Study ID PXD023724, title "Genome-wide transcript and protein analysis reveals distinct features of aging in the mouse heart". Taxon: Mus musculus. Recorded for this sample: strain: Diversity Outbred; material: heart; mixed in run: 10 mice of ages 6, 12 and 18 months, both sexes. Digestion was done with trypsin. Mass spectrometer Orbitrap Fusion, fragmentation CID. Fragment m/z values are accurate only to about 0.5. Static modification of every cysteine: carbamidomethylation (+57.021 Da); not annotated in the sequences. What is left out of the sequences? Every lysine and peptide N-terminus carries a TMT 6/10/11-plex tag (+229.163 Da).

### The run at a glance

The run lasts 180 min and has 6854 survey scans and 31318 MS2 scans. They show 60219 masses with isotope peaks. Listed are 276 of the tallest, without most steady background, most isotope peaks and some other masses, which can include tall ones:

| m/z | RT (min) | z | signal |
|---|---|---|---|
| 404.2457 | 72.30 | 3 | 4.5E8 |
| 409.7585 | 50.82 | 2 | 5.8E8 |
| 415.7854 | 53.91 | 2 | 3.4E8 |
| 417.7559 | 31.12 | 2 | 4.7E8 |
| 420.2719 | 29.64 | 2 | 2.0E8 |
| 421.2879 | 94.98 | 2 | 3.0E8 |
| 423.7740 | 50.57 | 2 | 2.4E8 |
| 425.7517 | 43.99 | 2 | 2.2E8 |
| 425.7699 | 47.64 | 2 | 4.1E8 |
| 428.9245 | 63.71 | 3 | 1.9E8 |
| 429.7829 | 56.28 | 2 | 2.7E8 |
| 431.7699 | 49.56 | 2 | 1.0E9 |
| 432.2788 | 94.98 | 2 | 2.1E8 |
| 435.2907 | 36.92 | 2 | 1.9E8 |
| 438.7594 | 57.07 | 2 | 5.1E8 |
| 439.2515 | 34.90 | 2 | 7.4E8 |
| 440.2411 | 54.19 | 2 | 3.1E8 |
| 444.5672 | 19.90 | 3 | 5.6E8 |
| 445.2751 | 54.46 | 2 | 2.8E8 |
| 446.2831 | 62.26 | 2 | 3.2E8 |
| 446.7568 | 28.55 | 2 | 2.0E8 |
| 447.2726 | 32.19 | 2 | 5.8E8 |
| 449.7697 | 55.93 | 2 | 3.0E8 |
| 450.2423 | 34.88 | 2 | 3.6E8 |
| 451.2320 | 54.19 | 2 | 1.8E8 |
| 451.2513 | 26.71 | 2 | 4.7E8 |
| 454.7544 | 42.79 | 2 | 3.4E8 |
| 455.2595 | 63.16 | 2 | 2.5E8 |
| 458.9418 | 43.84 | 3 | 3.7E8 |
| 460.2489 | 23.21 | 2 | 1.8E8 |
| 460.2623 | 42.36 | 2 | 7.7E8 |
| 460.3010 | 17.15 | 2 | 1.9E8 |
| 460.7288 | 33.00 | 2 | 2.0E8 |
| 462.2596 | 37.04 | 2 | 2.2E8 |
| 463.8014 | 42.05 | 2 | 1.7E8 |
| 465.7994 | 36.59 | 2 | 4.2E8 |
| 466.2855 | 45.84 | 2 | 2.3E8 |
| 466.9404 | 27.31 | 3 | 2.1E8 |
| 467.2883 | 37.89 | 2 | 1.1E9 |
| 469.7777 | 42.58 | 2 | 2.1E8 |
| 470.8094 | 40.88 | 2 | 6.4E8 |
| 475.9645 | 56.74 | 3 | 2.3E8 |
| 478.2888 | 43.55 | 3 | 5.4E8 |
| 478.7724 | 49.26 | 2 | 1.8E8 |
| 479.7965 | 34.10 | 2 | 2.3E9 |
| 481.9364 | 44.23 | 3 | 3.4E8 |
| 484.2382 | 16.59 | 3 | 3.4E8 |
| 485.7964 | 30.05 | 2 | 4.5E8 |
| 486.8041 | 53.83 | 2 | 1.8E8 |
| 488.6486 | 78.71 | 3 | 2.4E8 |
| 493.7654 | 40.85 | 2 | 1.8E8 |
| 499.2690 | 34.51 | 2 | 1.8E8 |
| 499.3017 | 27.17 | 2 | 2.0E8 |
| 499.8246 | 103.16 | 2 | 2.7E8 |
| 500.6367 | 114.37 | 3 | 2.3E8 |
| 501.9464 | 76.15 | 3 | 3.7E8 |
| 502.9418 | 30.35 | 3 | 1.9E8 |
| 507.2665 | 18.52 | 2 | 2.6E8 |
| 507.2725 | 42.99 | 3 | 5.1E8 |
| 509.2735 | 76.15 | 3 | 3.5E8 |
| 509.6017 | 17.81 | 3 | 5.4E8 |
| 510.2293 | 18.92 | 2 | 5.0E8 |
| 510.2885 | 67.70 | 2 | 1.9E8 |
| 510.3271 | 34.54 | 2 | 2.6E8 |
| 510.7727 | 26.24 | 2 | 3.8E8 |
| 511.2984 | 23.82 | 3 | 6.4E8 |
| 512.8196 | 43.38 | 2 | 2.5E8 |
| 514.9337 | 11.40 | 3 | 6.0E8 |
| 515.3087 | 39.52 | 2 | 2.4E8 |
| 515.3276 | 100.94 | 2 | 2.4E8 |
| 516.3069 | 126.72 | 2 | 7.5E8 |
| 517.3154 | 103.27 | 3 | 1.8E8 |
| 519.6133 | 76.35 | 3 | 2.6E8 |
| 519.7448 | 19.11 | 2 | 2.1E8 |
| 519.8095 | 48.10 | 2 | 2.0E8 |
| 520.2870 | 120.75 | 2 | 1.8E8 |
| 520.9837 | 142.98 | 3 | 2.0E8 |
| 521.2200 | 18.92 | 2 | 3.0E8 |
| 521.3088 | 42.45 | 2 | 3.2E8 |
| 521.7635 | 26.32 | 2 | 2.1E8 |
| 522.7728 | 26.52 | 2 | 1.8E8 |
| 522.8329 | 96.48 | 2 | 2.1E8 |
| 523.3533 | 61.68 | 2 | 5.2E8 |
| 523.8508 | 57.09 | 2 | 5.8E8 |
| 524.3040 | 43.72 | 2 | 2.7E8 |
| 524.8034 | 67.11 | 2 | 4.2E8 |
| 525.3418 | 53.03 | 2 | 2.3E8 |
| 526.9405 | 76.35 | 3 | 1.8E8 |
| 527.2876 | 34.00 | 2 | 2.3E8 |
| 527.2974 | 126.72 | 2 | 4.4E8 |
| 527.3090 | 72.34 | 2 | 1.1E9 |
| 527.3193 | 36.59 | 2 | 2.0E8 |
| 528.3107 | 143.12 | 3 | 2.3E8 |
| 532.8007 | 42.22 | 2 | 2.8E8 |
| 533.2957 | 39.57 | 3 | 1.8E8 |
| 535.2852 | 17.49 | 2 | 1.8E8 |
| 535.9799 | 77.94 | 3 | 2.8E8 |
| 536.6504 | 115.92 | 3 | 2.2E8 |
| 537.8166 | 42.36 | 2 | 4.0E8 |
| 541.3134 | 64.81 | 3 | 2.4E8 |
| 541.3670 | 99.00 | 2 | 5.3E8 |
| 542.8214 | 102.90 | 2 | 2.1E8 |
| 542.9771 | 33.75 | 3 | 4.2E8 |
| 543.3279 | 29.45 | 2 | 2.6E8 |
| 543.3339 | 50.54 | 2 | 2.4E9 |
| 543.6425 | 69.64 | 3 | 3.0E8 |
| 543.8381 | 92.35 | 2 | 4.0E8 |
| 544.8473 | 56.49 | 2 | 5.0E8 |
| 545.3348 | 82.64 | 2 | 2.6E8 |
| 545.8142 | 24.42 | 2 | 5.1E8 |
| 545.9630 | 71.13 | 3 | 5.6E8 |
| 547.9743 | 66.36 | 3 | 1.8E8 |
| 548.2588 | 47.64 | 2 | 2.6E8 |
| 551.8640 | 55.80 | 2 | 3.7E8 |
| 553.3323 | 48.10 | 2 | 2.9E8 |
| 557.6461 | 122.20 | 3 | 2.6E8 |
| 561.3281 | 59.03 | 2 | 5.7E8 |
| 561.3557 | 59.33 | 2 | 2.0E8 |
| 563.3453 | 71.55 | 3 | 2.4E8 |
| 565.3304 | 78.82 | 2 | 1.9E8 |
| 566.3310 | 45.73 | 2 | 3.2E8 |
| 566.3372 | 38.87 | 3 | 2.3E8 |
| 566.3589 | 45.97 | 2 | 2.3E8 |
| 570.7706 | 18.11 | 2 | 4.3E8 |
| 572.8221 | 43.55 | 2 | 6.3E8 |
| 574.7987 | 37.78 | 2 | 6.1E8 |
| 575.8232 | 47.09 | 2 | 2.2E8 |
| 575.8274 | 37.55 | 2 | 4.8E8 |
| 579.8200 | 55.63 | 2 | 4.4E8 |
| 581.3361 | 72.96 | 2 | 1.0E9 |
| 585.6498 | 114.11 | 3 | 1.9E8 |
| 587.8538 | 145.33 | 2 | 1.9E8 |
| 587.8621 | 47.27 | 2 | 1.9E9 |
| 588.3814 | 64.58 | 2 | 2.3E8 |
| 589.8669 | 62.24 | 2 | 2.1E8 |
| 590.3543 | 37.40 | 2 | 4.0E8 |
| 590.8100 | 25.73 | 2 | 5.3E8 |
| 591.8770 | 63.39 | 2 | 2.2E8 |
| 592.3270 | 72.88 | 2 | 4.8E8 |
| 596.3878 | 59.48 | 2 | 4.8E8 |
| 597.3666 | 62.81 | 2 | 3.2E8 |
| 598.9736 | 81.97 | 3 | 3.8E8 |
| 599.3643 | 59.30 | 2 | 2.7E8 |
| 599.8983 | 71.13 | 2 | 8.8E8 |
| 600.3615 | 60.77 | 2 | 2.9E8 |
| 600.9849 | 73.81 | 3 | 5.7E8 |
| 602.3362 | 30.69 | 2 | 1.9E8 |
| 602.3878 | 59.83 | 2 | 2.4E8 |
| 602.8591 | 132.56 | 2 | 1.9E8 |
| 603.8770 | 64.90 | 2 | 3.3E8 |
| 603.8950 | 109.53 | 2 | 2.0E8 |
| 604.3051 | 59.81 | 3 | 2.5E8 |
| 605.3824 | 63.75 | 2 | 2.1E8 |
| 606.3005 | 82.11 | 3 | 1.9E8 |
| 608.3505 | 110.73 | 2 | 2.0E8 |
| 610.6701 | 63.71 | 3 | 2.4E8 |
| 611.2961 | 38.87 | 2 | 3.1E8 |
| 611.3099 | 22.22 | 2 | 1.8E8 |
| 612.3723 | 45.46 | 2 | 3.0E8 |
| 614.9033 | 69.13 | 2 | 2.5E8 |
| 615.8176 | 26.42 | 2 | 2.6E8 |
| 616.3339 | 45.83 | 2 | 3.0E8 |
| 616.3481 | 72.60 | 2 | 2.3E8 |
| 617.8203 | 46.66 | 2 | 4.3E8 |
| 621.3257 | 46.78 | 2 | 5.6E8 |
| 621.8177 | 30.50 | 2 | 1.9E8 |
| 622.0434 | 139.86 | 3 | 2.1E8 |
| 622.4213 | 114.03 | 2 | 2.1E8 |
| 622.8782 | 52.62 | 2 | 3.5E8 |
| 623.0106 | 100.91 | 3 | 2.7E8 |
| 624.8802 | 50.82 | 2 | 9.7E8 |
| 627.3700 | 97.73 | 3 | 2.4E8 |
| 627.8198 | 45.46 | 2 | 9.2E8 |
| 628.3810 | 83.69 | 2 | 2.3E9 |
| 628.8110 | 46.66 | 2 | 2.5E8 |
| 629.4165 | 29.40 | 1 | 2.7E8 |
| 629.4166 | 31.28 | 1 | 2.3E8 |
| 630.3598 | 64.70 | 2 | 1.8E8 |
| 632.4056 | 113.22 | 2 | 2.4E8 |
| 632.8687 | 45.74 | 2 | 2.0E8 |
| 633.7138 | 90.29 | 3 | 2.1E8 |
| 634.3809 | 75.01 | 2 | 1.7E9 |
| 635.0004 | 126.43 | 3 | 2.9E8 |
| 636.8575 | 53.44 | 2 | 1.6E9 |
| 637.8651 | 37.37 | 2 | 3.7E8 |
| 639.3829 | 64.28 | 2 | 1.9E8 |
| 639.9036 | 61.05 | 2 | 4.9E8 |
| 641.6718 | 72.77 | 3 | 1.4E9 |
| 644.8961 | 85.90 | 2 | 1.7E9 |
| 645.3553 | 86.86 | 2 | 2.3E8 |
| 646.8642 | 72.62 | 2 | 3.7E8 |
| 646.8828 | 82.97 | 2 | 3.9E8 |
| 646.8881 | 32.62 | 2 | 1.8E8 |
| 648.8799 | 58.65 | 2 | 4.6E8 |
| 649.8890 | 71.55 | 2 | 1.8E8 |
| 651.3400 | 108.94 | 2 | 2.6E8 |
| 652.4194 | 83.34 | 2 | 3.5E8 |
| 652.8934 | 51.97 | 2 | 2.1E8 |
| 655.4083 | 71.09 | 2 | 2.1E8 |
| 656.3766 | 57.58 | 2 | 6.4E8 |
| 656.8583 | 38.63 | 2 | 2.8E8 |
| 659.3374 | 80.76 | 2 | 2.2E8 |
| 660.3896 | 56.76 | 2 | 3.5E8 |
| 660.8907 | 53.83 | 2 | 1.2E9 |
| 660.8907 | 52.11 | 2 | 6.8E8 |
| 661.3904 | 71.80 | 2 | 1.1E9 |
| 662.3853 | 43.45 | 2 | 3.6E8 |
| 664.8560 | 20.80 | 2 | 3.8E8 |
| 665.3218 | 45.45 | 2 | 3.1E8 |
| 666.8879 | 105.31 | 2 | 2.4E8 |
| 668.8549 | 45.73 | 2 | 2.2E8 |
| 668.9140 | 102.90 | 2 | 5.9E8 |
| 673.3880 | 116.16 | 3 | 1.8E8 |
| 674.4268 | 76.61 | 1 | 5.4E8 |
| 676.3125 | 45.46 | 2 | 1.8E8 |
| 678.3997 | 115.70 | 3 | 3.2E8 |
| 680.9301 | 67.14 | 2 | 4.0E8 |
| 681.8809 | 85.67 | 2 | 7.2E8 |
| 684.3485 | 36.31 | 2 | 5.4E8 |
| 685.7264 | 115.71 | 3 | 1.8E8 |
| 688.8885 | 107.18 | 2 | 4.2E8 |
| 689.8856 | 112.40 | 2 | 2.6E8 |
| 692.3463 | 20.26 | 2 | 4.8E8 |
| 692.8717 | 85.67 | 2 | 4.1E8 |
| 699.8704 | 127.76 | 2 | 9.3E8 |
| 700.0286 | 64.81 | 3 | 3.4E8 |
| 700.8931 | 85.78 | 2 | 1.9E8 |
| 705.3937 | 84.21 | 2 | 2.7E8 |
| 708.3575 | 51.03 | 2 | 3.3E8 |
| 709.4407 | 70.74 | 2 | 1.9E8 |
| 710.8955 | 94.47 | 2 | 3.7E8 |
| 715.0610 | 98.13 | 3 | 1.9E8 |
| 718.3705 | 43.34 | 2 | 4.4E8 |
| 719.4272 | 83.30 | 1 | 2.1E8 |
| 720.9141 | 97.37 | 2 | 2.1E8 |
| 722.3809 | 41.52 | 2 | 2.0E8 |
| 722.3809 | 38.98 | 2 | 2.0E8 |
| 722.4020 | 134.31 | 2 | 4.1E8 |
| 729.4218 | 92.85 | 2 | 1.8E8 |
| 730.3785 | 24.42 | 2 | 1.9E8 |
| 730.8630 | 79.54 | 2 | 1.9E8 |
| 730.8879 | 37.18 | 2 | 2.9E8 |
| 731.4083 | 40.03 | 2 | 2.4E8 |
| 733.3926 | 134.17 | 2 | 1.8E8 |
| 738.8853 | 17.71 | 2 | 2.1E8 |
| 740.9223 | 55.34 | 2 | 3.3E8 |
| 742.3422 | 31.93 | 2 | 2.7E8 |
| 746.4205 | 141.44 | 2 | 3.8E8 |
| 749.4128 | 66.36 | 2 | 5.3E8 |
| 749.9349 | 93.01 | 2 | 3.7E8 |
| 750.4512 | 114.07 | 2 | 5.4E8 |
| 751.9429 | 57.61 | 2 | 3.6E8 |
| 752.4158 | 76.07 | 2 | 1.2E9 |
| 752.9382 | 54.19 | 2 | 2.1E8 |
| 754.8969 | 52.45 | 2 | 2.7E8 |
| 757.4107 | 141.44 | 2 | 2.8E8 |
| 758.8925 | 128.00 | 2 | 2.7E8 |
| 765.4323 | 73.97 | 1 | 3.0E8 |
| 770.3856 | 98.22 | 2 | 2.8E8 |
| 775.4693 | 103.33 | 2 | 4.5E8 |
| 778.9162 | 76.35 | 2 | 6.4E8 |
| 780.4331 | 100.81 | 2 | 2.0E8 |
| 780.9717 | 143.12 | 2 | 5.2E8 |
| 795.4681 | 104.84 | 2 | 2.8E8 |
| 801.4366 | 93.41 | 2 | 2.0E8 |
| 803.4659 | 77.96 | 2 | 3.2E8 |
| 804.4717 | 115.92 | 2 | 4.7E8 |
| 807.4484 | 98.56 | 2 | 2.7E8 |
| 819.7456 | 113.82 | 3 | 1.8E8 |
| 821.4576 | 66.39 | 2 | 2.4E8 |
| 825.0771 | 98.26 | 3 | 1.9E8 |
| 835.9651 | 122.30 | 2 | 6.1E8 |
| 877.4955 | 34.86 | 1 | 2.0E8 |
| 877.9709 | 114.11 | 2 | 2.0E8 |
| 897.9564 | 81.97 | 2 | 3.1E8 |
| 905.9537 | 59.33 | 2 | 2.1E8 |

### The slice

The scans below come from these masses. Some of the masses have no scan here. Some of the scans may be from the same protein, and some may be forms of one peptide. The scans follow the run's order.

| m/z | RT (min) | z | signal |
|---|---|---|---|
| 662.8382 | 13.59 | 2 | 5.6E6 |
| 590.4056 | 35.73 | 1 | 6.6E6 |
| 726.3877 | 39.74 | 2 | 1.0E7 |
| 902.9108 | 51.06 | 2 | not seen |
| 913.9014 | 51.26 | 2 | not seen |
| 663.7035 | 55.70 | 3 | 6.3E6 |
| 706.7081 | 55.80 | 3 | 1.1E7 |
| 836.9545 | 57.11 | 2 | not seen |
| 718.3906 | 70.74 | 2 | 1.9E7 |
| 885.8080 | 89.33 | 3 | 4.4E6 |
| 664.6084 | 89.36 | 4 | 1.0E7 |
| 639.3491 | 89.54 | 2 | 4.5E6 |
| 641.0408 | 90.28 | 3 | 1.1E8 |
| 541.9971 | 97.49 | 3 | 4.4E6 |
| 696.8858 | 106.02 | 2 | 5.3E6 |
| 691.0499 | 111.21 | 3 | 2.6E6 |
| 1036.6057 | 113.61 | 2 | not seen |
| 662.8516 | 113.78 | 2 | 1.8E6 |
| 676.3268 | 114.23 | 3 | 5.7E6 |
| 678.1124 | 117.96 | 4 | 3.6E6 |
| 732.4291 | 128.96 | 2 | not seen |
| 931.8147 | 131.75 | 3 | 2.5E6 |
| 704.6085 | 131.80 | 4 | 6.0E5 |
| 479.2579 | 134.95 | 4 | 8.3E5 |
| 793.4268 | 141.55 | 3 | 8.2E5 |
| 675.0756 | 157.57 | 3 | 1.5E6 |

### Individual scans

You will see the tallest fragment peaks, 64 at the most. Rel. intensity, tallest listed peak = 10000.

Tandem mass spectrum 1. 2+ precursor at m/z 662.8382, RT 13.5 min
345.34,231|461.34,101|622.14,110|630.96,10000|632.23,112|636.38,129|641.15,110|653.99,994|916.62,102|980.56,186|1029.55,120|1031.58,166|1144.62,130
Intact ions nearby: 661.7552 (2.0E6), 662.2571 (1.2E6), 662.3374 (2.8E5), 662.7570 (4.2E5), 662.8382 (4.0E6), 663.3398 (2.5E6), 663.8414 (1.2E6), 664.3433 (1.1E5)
Candidate peptides: {"DTM(+15.99)ASIGQTR": 0.60}
Protein: Complement C4-B (C4b, P01029) (or a close relative), if the peptide is right
Interpreted peaks:
  653.99 parent-H2O++
  345.34 b1
  1031.58 b8-H2O
  461.34 y4

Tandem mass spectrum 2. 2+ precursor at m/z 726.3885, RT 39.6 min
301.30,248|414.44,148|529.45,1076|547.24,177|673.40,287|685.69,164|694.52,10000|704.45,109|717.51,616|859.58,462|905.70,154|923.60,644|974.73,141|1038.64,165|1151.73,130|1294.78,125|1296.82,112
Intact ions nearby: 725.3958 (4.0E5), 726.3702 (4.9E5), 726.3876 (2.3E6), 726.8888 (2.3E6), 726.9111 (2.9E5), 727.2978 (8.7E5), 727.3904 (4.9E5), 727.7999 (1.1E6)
Candidate peptides: {"AIDM(+15.99)SNVTLSR": 0.90}
Protein: Ryanodine receptor 2 (Ryr2, E9Q401)
Interpreted peaks:
  529.45 b3
  923.60 y8
  717.51 parent-H2O++
  859.58 b6-H2O
  301.30 b1
  1038.64 y9
  414.44 b2
  1151.73 y10

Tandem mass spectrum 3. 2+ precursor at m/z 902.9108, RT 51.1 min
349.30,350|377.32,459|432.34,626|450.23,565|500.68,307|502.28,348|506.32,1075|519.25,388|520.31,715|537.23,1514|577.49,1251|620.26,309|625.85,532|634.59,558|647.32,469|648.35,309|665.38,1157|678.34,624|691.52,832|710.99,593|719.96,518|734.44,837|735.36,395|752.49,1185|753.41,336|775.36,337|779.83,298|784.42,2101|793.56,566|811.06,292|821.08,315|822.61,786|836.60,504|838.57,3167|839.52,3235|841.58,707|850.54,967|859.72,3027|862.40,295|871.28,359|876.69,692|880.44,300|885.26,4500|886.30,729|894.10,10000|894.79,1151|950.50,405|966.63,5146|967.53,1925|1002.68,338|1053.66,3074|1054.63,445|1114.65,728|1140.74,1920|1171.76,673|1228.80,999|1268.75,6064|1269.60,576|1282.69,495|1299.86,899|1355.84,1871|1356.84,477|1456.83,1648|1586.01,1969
Candidate peptides: {"FEAGGFQSSQSTENS": 0.99}
Protein: Cytochrome c oxidase assembly factor 6 homolog (Coa6, Q8BGD8)
Interpreted peaks:
  894.10 parent-H2O++
  1268.75 b10
  966.63 b7
  839.52 y8
  838.57 b6
  1053.66 b8
  1586.01 b13
  967.53 y9
  1140.74 b9
  1355.84 b11
  1456.83 b12
  537.23 y5
  577.49 b3
  752.49 y7
  665.38 y6
  506.32 b2
  1228.80 y12
  1299.86 y13
  734.44 y7-H2O
  691.52 b5
  1114.65 y10
  520.31 y5-NH3
  1171.76 y11
  432.34 y4-H2O
  1269.60 b10 iso1
  450.23 y4
  634.59 b4
  1282.69 y13-NH3
  1356.84 b11 iso1
  647.32 y6-H2O
  377.32 b1
  1054.63 b8 iso1
  950.50 y9-NH3
  519.25 y5-H2O
  349.30 y3
  753.41 y7 iso1

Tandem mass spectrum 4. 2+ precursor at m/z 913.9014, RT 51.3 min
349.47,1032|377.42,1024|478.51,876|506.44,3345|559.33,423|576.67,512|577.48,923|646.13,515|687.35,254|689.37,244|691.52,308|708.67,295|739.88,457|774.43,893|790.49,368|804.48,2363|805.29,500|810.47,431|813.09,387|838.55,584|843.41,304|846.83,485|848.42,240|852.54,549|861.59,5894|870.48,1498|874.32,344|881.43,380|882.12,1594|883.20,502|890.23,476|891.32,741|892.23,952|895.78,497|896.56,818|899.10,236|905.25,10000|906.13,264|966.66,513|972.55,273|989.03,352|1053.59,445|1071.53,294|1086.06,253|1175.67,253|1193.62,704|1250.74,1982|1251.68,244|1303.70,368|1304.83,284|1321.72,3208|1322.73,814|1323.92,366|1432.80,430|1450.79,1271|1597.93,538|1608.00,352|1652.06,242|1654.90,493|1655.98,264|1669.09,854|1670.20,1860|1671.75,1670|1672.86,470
Compared with scan 3, this peptide measures about 21.98 Da heavier. Recurring here: scan 3's b1, b2, b3, b5, b6, b7 and b8. Shifted by that mass: that scan's b13 to 1608.00, y5 to 559.33, y6 to 687.35, y7 to 774.43, y8 to 861.59.
Candidate peptides: {"FEAGGFQSSQSTENS + a sodium ion in place of a proton (+21.982 Da) (site open)": 0.90}
Protein: Cytochrome c oxidase assembly factor 6 homolog (Coa6, Q8BGD8)
Interpreted peaks:
  905.25 parent-H2O++
  861.59 y8
  506.44 b2
  1321.72 y13
  1250.74 y12 or b10-H2O
  1450.79 y14
  349.47 a1
  377.42 b1
  577.48 b3
  774.43 y7
  478.51 a2
  1322.73 y13 iso1
  1193.62 y11
  838.55 b6
  966.66 b7
  1053.59 b8
  1432.80 y14-H2O
  559.33 y5
  1303.70 y13-H2O
  1608.00 b13
  691.52 b5
  843.41 y8-H2O
  1304.83 y13-H2O iso1
  972.55 y9-NH3
  687.35 y6
  1175.67 y11-H2O

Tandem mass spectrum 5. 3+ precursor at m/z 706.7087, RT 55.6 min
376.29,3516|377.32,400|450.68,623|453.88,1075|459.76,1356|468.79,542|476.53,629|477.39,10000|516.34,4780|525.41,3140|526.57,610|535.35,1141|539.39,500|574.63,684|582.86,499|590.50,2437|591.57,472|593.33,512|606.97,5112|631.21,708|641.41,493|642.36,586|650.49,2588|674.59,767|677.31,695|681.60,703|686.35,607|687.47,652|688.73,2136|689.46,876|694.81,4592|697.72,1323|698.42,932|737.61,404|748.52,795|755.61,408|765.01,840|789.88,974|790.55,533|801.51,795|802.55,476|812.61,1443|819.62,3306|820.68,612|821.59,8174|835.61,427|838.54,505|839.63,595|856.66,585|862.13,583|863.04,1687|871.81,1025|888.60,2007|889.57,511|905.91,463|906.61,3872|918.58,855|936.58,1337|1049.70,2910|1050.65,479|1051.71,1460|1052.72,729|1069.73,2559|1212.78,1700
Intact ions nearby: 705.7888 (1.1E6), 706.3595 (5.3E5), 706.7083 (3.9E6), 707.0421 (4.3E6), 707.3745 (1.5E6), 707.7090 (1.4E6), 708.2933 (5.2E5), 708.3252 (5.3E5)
Candidate peptides: {"M(+15.99)ATQASTLYSNN(+0.98)ITK": 0.60, "M(+15.99)ATQASTLYSN(+0.98)NITK": 0.35}
Protein: NAD(P) transhydrogenase, mitochondrial (Nnt, Q61941)
Interpreted peaks (first sequence):
  477.39 y2
  821.59 b13++
  606.97 b9++
  516.34 b8-H2O++
  906.61 y6
  376.29 y1
  819.62 y5
  525.41 b8++
  1049.70 b8
  650.49 b10++
  1069.73 y7
  590.50 y3
  888.60 y6-H2O
  1212.78 b9
  1051.71 y7-H2O
  812.61 b13-H2O++
  459.76 b7-H2O++
  936.58 b7
  535.35 y7++
  453.88 y6++
  871.81 y14++
  698.42 b11-H2O++
  918.58 b7-H2O
  765.01 b12++
  748.52 b5
  801.51 y5-H2O
  1052.72 y7-H2O iso1
  687.47 y4-H2O
  820.68 y5 iso1
  642.36 y9++
  641.41 b10-H2O++
  1050.65 b8 iso1
  591.57 y3 iso1
  835.61 b6

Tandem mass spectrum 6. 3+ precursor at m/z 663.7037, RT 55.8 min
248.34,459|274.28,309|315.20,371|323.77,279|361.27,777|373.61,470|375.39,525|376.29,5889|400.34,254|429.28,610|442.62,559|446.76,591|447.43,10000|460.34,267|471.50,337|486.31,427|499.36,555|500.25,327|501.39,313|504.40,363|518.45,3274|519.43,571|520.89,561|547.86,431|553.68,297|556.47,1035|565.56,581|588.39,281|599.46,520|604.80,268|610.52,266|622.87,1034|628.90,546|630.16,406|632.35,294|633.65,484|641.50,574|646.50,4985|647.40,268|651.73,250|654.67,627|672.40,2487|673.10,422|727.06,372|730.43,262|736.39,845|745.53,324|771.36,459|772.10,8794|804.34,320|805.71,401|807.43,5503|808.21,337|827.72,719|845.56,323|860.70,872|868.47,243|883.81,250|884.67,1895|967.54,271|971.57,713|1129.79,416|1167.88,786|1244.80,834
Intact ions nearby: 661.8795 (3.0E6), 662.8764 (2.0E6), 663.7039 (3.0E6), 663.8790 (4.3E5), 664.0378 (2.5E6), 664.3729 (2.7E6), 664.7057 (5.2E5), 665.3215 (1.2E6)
Candidate peptides: {"AVAQGN(+0.98)LSSADVQAAK": 0.90}
Protein: Cytochrome b-c1 complex subunit 2, mitochondrial (Uqcrc2, Q9DB77)
Interpreted peaks:
  447.43 y2
  772.10 b14++
  376.29 y1
  807.43 b15++
  646.50 y4
  518.45 y3
  672.40 b12++
  884.67 b7
  556.47 b10-H2O++
  622.87 b11++
  860.70 y6
  736.39 b13++
  1244.80 b11
  971.57 b8
  565.56 b10++
  519.43 y3 iso1
  599.46 b4
  1129.79 b10
  471.50 b3
  745.53 y5
  647.40 y4 iso1
  400.34 b2

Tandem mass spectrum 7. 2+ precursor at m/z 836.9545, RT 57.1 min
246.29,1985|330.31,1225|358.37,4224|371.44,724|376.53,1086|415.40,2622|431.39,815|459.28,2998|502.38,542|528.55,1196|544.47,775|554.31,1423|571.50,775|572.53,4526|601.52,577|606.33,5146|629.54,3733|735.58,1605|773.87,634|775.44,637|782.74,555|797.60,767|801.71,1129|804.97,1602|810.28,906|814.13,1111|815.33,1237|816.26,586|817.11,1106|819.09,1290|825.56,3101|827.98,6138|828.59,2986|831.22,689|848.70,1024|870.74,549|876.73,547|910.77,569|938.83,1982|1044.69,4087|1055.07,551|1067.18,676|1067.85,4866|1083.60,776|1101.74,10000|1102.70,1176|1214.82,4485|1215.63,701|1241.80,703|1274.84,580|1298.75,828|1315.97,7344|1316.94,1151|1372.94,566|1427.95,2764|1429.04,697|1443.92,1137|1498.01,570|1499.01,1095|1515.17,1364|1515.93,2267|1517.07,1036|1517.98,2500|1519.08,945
Candidate peptides: {"QTLGPVLESSGEAR": 0.99}
Protein: Oxysterol-binding protein-related protein 3 (Osbpl3, Q9DBS9)
Interpreted peaks:
  1101.74 y11
  1315.97 y13
  827.98 parent-H2O++
  606.33 y6
  1067.85 b8
  572.53 b3
  1214.82 y12
  358.37 b1
  1044.69 y10
  629.54 b4
  825.56 b6
  1427.95 b12
  415.40 y4-NH3
  246.29 y2
  938.83 b7
  735.58 y7
  330.31 a1
  1102.70 y11 iso1
  1316.94 y13 iso1
  1499.01 b13
  848.70 y8
  1298.75 b11 or y13-NH3
  431.39 a2
  1083.60 y11-H2O
  544.47 a3
  797.60 a6
  1241.80 b10
  1215.63 y12 iso1
  1429.04 b12 iso1
  601.52 a4
  910.77 a7
  502.38 y5-NH3

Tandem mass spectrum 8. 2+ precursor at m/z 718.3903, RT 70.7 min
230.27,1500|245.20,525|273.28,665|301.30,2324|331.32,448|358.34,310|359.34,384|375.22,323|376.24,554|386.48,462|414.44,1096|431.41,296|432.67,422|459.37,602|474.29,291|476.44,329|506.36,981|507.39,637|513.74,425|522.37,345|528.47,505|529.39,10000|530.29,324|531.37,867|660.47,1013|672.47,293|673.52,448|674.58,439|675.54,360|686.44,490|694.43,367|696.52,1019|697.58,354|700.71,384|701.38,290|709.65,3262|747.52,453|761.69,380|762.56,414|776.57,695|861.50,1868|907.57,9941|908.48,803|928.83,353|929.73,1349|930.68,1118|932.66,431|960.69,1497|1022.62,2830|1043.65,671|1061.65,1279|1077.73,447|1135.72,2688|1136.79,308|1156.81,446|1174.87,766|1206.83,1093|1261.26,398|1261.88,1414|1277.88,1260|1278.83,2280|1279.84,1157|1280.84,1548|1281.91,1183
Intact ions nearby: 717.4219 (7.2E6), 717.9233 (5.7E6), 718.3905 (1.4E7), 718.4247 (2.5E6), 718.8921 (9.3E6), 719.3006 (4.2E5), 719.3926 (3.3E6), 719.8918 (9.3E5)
Compared with scan 2, the neutral mass is about 16.00 Da lighter. The peaks in common include that scan's b1, b2 and b3. Shifted by that mass: scan 2's y8 to 907.57, y9 to 1022.62, y10 to 1135.72.
Candidate peptides: {"AIDMSNVTLSR": 0.99}
Protein: Ryanodine receptor 2 (Ryr2, E9Q401)
Interpreted peaks:
  529.39 b3
  907.57 y8
  709.65 parent-H2O++
  1022.62 y9
  1135.72 y10
  301.30 b1
  861.50 b6
  960.69 b7
  1261.88 b10
  1061.65 b8
  414.44 b2
  660.47 b4
  908.48 y8 iso1
  1174.87 b9
  776.57 y7
  1043.65 b8-H2O
  273.28 a1
  459.37 y4-NH3
  245.20 y2-NH3
  386.48 a2
  747.52 b5
  1156.81 b9-H2O
  932.66 a7
  476.44 y4
  530.29 b3 iso1
  375.22 y3
  358.34 y3-NH3
  1136.79 y10 iso1
  672.47 y6-NH3

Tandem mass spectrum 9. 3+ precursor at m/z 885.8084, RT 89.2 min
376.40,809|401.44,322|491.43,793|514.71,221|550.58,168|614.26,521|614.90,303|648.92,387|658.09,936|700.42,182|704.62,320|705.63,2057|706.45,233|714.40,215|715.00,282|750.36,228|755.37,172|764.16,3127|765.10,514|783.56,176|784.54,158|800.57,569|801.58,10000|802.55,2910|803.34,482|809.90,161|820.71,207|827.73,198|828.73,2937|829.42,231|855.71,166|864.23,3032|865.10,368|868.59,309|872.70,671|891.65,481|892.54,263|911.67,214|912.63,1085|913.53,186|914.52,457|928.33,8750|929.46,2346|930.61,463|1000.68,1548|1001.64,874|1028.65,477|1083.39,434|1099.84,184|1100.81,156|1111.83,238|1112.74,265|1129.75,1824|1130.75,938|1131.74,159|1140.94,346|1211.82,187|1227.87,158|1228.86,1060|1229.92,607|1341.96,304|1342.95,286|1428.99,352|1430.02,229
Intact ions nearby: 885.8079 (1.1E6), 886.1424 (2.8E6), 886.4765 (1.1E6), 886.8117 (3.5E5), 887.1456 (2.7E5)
Candidate peptides: {"SSLATMAHAQSLVEAQPNVDK": 0.99}
Protein: 2-oxoglutarate dehydrogenase complex component E1 (Ogdh, Q60597)
Interpreted peaks:
  801.58 y5
  928.33 b16++
  764.16 b13++
  864.23 b15++
  828.73 b14++
  705.63 b12-H2O++
  1129.75 y8
  1000.68 y7
  912.63 y6-NH3
  1228.86 y9
  1130.75 y8 iso1
  658.09 b11++
  1001.64 y7 iso1
  376.40 y1
  491.43 y2
  1229.92 y9 iso1
  891.65 b7
  1028.65 b8
  1083.39 b19++
  648.92 b11-H2O++
  1428.99 y11
  401.44 y5++
  704.62 y4
  1341.96 y10
  1342.95 y10 iso1
  1112.74 y8-NH3
  892.54 b7 iso1
  1430.02 y11 iso1
  911.67 y6-H2O
  913.53 y6-NH3 iso1

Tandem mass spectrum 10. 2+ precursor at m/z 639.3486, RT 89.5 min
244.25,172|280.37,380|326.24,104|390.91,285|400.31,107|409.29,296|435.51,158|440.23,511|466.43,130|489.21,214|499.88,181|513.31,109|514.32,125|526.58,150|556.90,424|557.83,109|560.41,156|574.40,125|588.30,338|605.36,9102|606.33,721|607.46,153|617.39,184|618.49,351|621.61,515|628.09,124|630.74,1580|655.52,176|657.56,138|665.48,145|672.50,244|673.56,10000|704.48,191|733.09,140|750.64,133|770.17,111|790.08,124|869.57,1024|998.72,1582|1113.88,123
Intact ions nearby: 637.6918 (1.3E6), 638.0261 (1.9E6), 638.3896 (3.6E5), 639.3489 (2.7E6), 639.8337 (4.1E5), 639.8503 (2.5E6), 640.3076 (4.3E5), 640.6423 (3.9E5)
Candidate peptides: {"VASSVPVENF": 0.99}
Protein: 2-oxoglutarate dehydrogenase complex component E1 (Ogdh, Q60597)
Interpreted peaks:
  673.56 b5
  605.36 y5
  998.72 b8
  630.74 parent-H2O++
  869.57 b7
  606.33 y5 iso1
  280.37 y2
  588.30 y5-NH3
  409.29 y3

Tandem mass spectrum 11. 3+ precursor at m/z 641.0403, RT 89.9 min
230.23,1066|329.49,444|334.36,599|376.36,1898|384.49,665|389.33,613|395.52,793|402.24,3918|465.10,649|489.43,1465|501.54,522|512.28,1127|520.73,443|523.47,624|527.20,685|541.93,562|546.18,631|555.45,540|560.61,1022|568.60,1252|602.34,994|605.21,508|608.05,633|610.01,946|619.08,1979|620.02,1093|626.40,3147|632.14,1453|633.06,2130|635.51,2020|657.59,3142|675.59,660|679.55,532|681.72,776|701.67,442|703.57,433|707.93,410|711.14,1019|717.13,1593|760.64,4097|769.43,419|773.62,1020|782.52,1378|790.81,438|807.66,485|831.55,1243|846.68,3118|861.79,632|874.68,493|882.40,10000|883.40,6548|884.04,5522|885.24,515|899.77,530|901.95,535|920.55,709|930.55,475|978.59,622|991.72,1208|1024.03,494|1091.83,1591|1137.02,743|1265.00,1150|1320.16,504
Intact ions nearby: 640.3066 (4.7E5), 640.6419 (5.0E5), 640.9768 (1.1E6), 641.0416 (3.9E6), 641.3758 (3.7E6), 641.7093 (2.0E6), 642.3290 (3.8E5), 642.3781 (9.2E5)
Candidate peptides: no confident match

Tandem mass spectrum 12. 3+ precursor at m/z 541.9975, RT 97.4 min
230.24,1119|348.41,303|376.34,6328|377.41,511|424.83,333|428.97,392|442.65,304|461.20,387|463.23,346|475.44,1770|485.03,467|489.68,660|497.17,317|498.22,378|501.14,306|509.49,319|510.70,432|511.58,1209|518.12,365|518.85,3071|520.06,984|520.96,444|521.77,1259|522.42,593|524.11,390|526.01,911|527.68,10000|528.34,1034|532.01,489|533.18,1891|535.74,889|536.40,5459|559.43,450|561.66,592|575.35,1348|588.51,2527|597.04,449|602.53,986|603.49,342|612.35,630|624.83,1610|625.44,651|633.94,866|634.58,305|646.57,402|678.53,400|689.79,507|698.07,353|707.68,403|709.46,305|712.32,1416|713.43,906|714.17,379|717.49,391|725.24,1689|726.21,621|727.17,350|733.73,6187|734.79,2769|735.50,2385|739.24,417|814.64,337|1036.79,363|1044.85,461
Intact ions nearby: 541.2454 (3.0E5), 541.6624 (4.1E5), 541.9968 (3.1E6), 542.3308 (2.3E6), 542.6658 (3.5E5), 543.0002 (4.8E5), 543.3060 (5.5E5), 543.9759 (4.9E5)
Candidate peptides: {"ISRLDAELVK plus a sodium ion in place of a proton (+21.982 Da), site not determined": 0.90}
Protein: Charged multivesicular body protein 5 (Chmp5, Q9D7S9)
Interpreted peaks:
  376.34 y1
  536.40 parent-H2O+++
  518.85 b7++
  588.51 y3
  475.44 y2
  624.83 b9++
  575.35 b8++
  377.41 y1 iso1
  1036.79 b7
  814.64 b5

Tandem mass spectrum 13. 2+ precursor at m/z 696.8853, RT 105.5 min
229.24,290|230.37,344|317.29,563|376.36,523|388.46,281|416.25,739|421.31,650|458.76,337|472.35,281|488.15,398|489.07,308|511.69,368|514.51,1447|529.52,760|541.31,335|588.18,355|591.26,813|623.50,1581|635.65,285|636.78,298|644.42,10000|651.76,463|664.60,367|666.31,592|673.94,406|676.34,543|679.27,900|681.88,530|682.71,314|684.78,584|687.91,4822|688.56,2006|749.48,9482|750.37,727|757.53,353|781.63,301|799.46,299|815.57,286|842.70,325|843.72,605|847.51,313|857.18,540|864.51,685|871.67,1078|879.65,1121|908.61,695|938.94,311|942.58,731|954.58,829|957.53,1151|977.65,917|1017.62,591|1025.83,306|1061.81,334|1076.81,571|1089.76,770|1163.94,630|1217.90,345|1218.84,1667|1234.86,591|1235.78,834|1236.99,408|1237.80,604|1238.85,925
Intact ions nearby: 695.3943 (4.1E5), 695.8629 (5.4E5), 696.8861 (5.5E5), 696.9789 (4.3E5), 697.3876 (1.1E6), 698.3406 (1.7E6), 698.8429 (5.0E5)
Candidate peptides: {"SVLDLNAFER": 0.99}
Protein: Ryanodine receptor 2 (Ryr2, E9Q401) (or a close relative)
Interpreted peaks:
  644.42 b4
  749.48 y6
  687.91 parent-H2O++
  1218.84 b9
  871.67 b6
  977.65 y8
  1089.76 b8
  529.52 b3
  416.25 b2
  942.58 b7
  750.37 y6 iso1
  864.51 y7
  1076.81 y9
  317.29 b1
  757.53 b5
  847.51 y7-NH3
  388.46 a2

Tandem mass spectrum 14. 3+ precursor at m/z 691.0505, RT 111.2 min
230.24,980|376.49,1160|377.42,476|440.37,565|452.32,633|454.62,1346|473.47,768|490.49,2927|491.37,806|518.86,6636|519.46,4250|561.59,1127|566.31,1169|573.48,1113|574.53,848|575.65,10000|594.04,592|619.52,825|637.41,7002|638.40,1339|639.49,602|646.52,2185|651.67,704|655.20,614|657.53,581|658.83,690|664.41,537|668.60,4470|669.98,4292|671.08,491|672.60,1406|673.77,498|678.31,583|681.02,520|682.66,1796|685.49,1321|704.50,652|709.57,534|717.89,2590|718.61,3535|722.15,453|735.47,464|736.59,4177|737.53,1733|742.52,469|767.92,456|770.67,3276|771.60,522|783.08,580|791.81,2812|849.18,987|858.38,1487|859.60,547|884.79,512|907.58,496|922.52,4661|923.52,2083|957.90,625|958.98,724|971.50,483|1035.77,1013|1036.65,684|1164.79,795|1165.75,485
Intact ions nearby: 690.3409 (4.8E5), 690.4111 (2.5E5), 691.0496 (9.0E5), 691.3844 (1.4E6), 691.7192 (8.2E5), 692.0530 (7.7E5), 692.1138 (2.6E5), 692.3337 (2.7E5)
Candidate peptides: {"LAENIHELWVM(+15.99)NK": 0.99}
Protein: Ryanodine receptor 2 (Ryr2, E9Q401)
Interpreted peaks:
  575.65 b8++
  637.41 y3
  922.52 y5
  668.60 b9++
  736.59 y4
  770.67 b5
  490.49 y2
  791.81 b11++
  717.89 b10++
  923.52 y5 iso1
  737.53 y4 iso1
  454.62 b6++
  638.40 y3 iso1
  685.49 parent-H2O+++
  376.49 y1
  1035.77 y6
  619.52 y3-H2O
  491.37 y2 iso1
  1164.79 y7
  473.47 y2-NH3
  651.67 y8++
  657.53 b4
  771.60 b5 iso1
  907.58 b6
  1165.75 y7 iso1

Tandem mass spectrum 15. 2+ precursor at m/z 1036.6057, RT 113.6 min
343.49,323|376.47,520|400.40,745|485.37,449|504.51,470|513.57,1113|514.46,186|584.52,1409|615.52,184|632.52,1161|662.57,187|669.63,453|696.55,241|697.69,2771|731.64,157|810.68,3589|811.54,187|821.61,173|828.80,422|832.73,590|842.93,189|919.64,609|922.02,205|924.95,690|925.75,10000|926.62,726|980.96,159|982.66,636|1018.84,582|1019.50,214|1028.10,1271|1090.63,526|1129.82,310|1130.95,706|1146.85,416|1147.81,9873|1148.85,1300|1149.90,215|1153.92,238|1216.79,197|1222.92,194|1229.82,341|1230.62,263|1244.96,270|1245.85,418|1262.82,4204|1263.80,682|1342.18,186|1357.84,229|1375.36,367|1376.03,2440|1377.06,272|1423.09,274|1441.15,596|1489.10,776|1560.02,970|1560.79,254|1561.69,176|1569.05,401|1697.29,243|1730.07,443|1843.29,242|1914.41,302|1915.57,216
Candidate peptides: {"LGIAILN(+0.98)GGNSTVQQK": 0.99}
Protein: Ryanodine receptor 2 (Ryr2, E9Q401)
Interpreted peaks:
  925.75 b7
  1147.81 y9
  1262.82 y10
  810.68 b6
  697.69 b5
  1376.03 y11
  584.52 b4
  1148.85 y9 iso1
  1028.10 parent-H2O++
  632.52 y3
  513.57 b3
  1560.02 y13
  1489.10 y12
  400.40 b2
  926.62 b7 iso1
  1263.80 y10 iso1
  982.66 b8
  919.64 y6
  1441.15 b13
  832.73 y5
  1090.63 y8
  376.47 y1
  504.51 y2
  669.63 a5
  1730.07 y15
  1245.85 y10-NH3
  1569.05 b14
  343.49 b1
  1129.82 y9-H2O
  1423.09 b13-H2O
  1377.06 y11 iso1
  1697.29 b15
  1153.92 b10
  1357.84 y11-H2O
  1222.92 b11-H2O
  811.54 b6 iso1
  514.46 b3 iso1
  615.52 y3-NH3
  731.64 y4

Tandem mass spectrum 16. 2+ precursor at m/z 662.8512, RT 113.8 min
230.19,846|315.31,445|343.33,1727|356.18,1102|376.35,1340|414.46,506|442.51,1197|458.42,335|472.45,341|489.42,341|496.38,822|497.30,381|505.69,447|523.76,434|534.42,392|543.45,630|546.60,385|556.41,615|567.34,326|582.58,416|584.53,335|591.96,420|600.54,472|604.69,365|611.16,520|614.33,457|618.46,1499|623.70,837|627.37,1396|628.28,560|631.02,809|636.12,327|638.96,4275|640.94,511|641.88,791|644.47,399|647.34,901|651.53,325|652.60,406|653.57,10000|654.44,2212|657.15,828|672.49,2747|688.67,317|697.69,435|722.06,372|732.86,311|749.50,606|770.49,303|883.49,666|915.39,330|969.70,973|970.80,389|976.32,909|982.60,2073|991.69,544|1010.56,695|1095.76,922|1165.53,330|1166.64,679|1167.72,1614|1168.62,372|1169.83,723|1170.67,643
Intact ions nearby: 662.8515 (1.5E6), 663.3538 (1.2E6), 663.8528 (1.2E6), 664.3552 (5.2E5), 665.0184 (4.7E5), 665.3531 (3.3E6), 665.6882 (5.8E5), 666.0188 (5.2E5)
Candidate peptides: {"LVTEPAEIMA plus a sodium ion in place of a proton (+21.982 Da), site not determined": 0.90}
Protein: Adenylyl cyclase-associated protein 2 (Cap2, Q9CYT6)
Interpreted peaks:
  672.49 b4
  982.60 y9
  343.33 b1
  442.51 b2
  883.49 y8
  543.45 b3
  556.41 y5
  991.69 b7
  414.46 a2
  315.31 a1
  644.47 a4

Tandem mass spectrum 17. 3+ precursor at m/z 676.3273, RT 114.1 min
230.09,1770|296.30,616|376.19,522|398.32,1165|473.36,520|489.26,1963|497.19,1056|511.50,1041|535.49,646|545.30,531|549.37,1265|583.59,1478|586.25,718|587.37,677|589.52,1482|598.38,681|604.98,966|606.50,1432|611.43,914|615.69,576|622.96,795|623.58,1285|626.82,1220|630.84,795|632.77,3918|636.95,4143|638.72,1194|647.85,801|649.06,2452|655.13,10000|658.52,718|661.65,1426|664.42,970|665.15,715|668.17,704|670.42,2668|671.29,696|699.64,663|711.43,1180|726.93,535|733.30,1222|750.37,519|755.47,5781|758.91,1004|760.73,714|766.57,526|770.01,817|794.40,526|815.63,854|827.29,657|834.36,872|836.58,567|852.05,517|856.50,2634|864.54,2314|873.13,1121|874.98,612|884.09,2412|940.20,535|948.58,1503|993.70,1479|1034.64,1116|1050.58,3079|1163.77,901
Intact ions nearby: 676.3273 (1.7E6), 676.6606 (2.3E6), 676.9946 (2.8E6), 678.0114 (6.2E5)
Candidate peptides: {"SM(+15.99)AASGNLGHTPFLDEL with a sodium ion in place of a proton (+21.982 Da) (unlocalised)": 0.90}
Protein: Cytochrome b-c1 complex subunit 2, mitochondrial (Uqcrc2, Q9DB77)
Interpreted peaks:
  755.47 y6
  636.95 b11++
  1050.58 y9
  670.42 parent-H2O+++
  856.50 y7
  884.09 b15++
  864.54 b7
  489.26 b8++
  948.58 b16++
  993.70 y8
  606.50 b4
  711.43 y13++
  398.32 y3
  1034.64 b9
  497.19 y8++
  511.50 y4
  758.91 b13++
  1163.77 y10
  815.63 b14++
  658.52 y5
  668.17 y12++
  535.49 b3

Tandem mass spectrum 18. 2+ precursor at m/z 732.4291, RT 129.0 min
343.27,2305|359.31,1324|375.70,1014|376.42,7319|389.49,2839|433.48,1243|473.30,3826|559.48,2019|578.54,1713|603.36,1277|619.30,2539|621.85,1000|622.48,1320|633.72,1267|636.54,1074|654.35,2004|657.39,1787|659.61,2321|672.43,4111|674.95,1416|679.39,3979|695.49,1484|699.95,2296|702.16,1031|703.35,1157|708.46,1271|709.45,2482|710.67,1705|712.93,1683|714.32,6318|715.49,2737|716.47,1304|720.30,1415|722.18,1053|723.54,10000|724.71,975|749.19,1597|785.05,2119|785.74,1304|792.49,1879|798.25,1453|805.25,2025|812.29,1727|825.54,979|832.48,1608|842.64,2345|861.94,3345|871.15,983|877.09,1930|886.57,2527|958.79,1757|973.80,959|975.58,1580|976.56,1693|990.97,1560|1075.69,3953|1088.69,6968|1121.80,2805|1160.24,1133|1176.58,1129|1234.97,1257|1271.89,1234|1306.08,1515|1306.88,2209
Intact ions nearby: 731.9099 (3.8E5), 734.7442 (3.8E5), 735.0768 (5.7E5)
Candidate peptides: {"ISELLGMDK": 0.99}
Protein: Ryanodine receptor 2 (Ryr2, E9Q401)
Interpreted peaks:
  723.54 parent-H2O++
  376.42 y1
  1088.69 b8
  672.43 b4
  679.39 y4
  1121.80 y8
  842.64 b6
  343.27 b1
  559.48 b3
  792.49 y5
  359.31 y1-NH3
  622.48 y3
  785.74 b5
  973.80 b7

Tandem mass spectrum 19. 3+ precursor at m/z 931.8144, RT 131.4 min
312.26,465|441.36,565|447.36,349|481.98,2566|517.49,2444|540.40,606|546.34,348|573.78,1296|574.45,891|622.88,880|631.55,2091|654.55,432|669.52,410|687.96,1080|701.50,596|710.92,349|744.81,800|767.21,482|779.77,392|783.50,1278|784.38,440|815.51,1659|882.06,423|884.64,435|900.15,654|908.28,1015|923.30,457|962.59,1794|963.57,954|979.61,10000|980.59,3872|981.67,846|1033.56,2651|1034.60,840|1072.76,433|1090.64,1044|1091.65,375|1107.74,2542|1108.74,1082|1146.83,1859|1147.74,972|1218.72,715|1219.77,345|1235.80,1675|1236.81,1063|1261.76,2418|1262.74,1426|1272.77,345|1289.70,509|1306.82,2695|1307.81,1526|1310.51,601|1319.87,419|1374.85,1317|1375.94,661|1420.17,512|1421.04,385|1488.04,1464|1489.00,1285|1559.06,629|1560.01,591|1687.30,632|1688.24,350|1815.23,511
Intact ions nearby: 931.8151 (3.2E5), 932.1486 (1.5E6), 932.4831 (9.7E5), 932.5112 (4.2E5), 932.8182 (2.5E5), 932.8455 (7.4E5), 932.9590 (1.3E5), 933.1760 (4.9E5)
Candidate peptides: {"EVNENFAIDLIAQQPVNEVEHR": 0.99}
Protein: NADH dehydrogenase [ubiquinone] iron-sulfur protein 6, mitochondrial (Ndufs6, P52503)
Interpreted peaks:
  979.61 y8
  980.59 y8 iso1
  1306.82 y11
  1033.56 b7
  481.98 b6++
  1107.74 y9
  517.49 b7++
  1261.76 b9
  631.55 b9++
  1146.83 b8
  962.59 b6
  1235.80 y10
  815.51 b5
  1307.81 y11 iso1
  1488.04 b11
  1262.74 b9 iso1
  1374.85 b10
  1489.00 b11 iso1
  783.50 y6
  1108.74 y9 iso1
  687.96 b10++
  1236.81 y10 iso1
  1090.64 y9-NH3
  908.28 b14++
  1147.74 b8 iso1
  963.57 b6 iso1
  1034.60 b7 iso1
  744.81 b11++
  1375.94 b10 iso1
  1559.06 b12
  540.40 y4
  1310.51 b21++
  701.50 b4
  1560.01 b12 iso1
  441.36 y3
  1289.70 y11-NH3
  767.21 y13++
  312.26 y2
  784.38 y6 iso1
  669.52 y5
  1091.65 y9-NH3 iso1

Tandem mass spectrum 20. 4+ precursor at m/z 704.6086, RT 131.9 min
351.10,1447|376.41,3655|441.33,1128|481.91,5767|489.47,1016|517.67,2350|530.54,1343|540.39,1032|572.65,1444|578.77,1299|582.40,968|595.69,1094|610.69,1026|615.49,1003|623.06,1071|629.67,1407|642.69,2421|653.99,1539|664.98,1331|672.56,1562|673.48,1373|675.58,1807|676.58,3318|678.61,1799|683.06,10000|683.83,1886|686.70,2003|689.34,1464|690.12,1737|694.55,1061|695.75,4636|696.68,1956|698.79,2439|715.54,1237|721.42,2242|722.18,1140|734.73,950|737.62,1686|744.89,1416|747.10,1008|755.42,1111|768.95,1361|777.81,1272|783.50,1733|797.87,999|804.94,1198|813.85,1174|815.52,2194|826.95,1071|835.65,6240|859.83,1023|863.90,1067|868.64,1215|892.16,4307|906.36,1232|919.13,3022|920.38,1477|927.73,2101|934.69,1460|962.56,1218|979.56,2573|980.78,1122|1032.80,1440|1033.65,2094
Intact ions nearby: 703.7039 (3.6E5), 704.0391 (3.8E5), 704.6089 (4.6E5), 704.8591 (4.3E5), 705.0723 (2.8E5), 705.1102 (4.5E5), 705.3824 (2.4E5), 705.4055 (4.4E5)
Candidate peptides: unknown

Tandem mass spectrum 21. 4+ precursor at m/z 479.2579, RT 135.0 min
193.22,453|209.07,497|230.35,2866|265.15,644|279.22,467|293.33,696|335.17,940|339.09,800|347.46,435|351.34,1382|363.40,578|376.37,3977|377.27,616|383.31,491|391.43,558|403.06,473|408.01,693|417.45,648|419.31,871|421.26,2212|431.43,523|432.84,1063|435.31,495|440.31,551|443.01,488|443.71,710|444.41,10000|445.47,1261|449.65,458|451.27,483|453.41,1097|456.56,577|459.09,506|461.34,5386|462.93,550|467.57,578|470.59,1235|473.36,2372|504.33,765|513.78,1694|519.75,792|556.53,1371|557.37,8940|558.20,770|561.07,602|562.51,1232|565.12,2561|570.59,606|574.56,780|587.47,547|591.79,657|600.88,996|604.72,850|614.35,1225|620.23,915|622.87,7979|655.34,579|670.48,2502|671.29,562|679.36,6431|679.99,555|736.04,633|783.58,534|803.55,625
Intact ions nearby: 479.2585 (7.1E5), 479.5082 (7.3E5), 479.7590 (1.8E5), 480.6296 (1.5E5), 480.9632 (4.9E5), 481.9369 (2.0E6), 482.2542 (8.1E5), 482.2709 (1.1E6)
Candidate peptides: {"DVILDDLSLTGEK, carrying a calcium ion in place of two protons (+37.947 Da) at an undetermined site": 0.90}
Protein: Dysferlin (Dysf, Q9ESD7)
Interpreted peaks:
  444.41 b2
  557.37 b3
  622.87 y9++
  679.36 y10++
  376.37 y1
  670.48 b4
  351.34 y4++
  556.53 y8-H2O++
  445.47 b2 iso1
  558.20 b3 iso1
  736.04 y11++
  377.27 y1 iso1
  671.29 b4 iso1

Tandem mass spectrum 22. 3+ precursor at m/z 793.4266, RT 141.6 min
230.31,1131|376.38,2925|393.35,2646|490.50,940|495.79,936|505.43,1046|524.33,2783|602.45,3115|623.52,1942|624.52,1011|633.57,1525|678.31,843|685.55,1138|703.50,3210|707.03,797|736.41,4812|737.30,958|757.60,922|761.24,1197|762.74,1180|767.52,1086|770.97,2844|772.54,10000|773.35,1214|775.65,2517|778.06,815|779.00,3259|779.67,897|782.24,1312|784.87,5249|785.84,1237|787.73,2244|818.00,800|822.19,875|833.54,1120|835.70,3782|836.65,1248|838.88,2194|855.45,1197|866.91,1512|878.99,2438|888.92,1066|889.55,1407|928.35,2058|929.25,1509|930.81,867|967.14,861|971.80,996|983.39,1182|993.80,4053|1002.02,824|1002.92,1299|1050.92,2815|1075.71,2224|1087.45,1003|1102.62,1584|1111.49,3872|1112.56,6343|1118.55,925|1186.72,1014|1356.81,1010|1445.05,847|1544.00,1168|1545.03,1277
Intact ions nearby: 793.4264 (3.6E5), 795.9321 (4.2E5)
Candidate peptides: {"YMVLVPSQLYTETPEK with a sodium ion in place of a proton (+21.982 Da); the site is not settled": 0.90}
Protein: Murinoglobulin-1 (Mug1, P28665) (or a close relative)
Interpreted peaks:
  772.54 y11++
  736.41 b4
  993.80 y15++
  835.70 b5
  703.50 y4
  602.45 y3
  376.38 y1
  524.33 b2
  393.35 b1
  787.73 parent-H2O+++
  928.35 y14++
  623.52 b3
  1545.03 y11 iso1
  836.65 b5 iso1
  1544.00 y11
  685.55 y4-H2O
  888.92 b13++
  505.43 y2
  624.52 b3 iso1
  737.30 b4 iso1
  1118.55 y7
  822.19 y12++
  1002.02 b15++

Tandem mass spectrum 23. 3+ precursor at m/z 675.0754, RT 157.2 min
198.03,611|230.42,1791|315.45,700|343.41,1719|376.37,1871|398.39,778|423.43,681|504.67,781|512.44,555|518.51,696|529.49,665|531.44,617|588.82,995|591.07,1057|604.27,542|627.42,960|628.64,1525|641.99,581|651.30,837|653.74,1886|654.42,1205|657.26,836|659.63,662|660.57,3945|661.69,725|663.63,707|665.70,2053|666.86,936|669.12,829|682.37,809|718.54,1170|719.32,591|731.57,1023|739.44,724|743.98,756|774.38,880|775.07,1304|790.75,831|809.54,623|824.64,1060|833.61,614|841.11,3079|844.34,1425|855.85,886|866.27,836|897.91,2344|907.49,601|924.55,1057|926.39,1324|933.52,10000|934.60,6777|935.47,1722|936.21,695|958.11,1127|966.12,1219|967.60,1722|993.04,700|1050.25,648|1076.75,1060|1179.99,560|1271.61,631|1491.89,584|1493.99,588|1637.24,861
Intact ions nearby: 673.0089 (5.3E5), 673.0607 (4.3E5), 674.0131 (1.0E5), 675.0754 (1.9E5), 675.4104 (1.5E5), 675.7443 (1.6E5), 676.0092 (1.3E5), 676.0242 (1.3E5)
Candidate peptides: none found

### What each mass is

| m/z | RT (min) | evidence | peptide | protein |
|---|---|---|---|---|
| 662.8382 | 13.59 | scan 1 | DTM(+15.99)ASIGQTR (uncertain) | C4b (or a close relative), if the peptide is right |
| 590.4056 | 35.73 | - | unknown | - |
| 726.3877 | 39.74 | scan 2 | AIDM(+15.99)SNVTLSR | Ryr2 |
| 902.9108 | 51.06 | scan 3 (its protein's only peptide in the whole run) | FEAGGFQSSQSTENS | Coa6 (rests on one peptide) |
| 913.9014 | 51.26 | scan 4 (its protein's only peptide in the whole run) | FEAGGFQSSQSTENS and a sodium ion in place of a proton (+21.982 Da), position not fixed by the fragments | Coa6 (rests on one peptide) |
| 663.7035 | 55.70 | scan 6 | AVAQGN(+0.98)LSSADVQAAK | Uqcrc2 |
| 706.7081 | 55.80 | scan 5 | M(+15.99)ATQASTLYSNN(+0.98)ITK (site uncertain) | Nnt |
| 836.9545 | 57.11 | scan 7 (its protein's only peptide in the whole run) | QTLGPVLESSGEAR | Osbpl3 (rests on one peptide) |
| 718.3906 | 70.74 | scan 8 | AIDMSNVTLSR | Ryr2 |
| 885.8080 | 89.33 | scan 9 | SSLATMAHAQSLVEAQPNVDK | Ogdh |
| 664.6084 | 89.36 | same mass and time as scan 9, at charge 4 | SSLATMAHAQSLVEAQPNVDK | Ogdh |
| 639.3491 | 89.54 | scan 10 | VASSVPVENF | Ogdh |
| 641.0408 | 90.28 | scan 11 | unknown | - |
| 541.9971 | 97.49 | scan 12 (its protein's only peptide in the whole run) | ISRLDAELVK and a sodium ion in place of a proton (+21.982 Da), position not fixed by the fragments | Chmp5 (rests on one peptide) |
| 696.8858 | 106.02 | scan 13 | SVLDLNAFER | Ryr2 (or a close relative) |
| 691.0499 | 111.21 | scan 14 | LAENIHELWVM(+15.99)NK | Ryr2 |
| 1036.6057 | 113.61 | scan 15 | LGIAILN(+0.98)GGNSTVQQK | Ryr2 |
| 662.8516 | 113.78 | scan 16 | LVTEPAEIMA and a sodium ion in place of a proton (+21.982 Da), position not fixed by the fragments | Cap2 |
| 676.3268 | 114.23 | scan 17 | SM(+15.99)AASGNLGHTPFLDEL + a sodium ion in place of a proton (+21.982 Da) (site open) | Uqcrc2 |
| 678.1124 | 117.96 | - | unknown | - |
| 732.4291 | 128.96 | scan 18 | ISELLGMDK | Ryr2 |
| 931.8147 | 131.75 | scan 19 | EVNENFAIDLIAQQPVNEVEHR | Ndufs6 |
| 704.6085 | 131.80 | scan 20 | unknown | - |
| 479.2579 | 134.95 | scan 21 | DVILDDLSLTGEK plus a calcium ion in place of two protons (+37.947 Da), site not determined | Dysf |
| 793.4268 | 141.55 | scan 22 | YMVLVPSQLYTETPEK and a sodium ion in place of a proton (+21.982 Da), position not fixed by the fragments | Mug1 (or a close relative) |
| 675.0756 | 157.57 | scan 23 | unknown | - |

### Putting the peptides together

- Scans 2, 8, 13, 14, 15 and 18: 5 peptides of Ryanodine receptor 2 (Ryr2, E9Q401). These scans cover residues 885-897, 2824-2834, 3760-3775, 3800-3809 and 4665-4673 of its 4966 residues. 1 of the peptides could also come from a close relative.
- Scans 6 and 17: 2 peptides of Cytochrome b-c1 complex subunit 2, mitochondrial (Uqcrc2, Q9DB77). These scans cover residues 360-375 and 437-453 of its 453 residues.
- Scans 9 and 10: 2 peptides of 2-oxoglutarate dehydrogenase complex component E1 (Ogdh, Q60597). These scans cover residues 102-122 and 620-629 of its 1023 residues.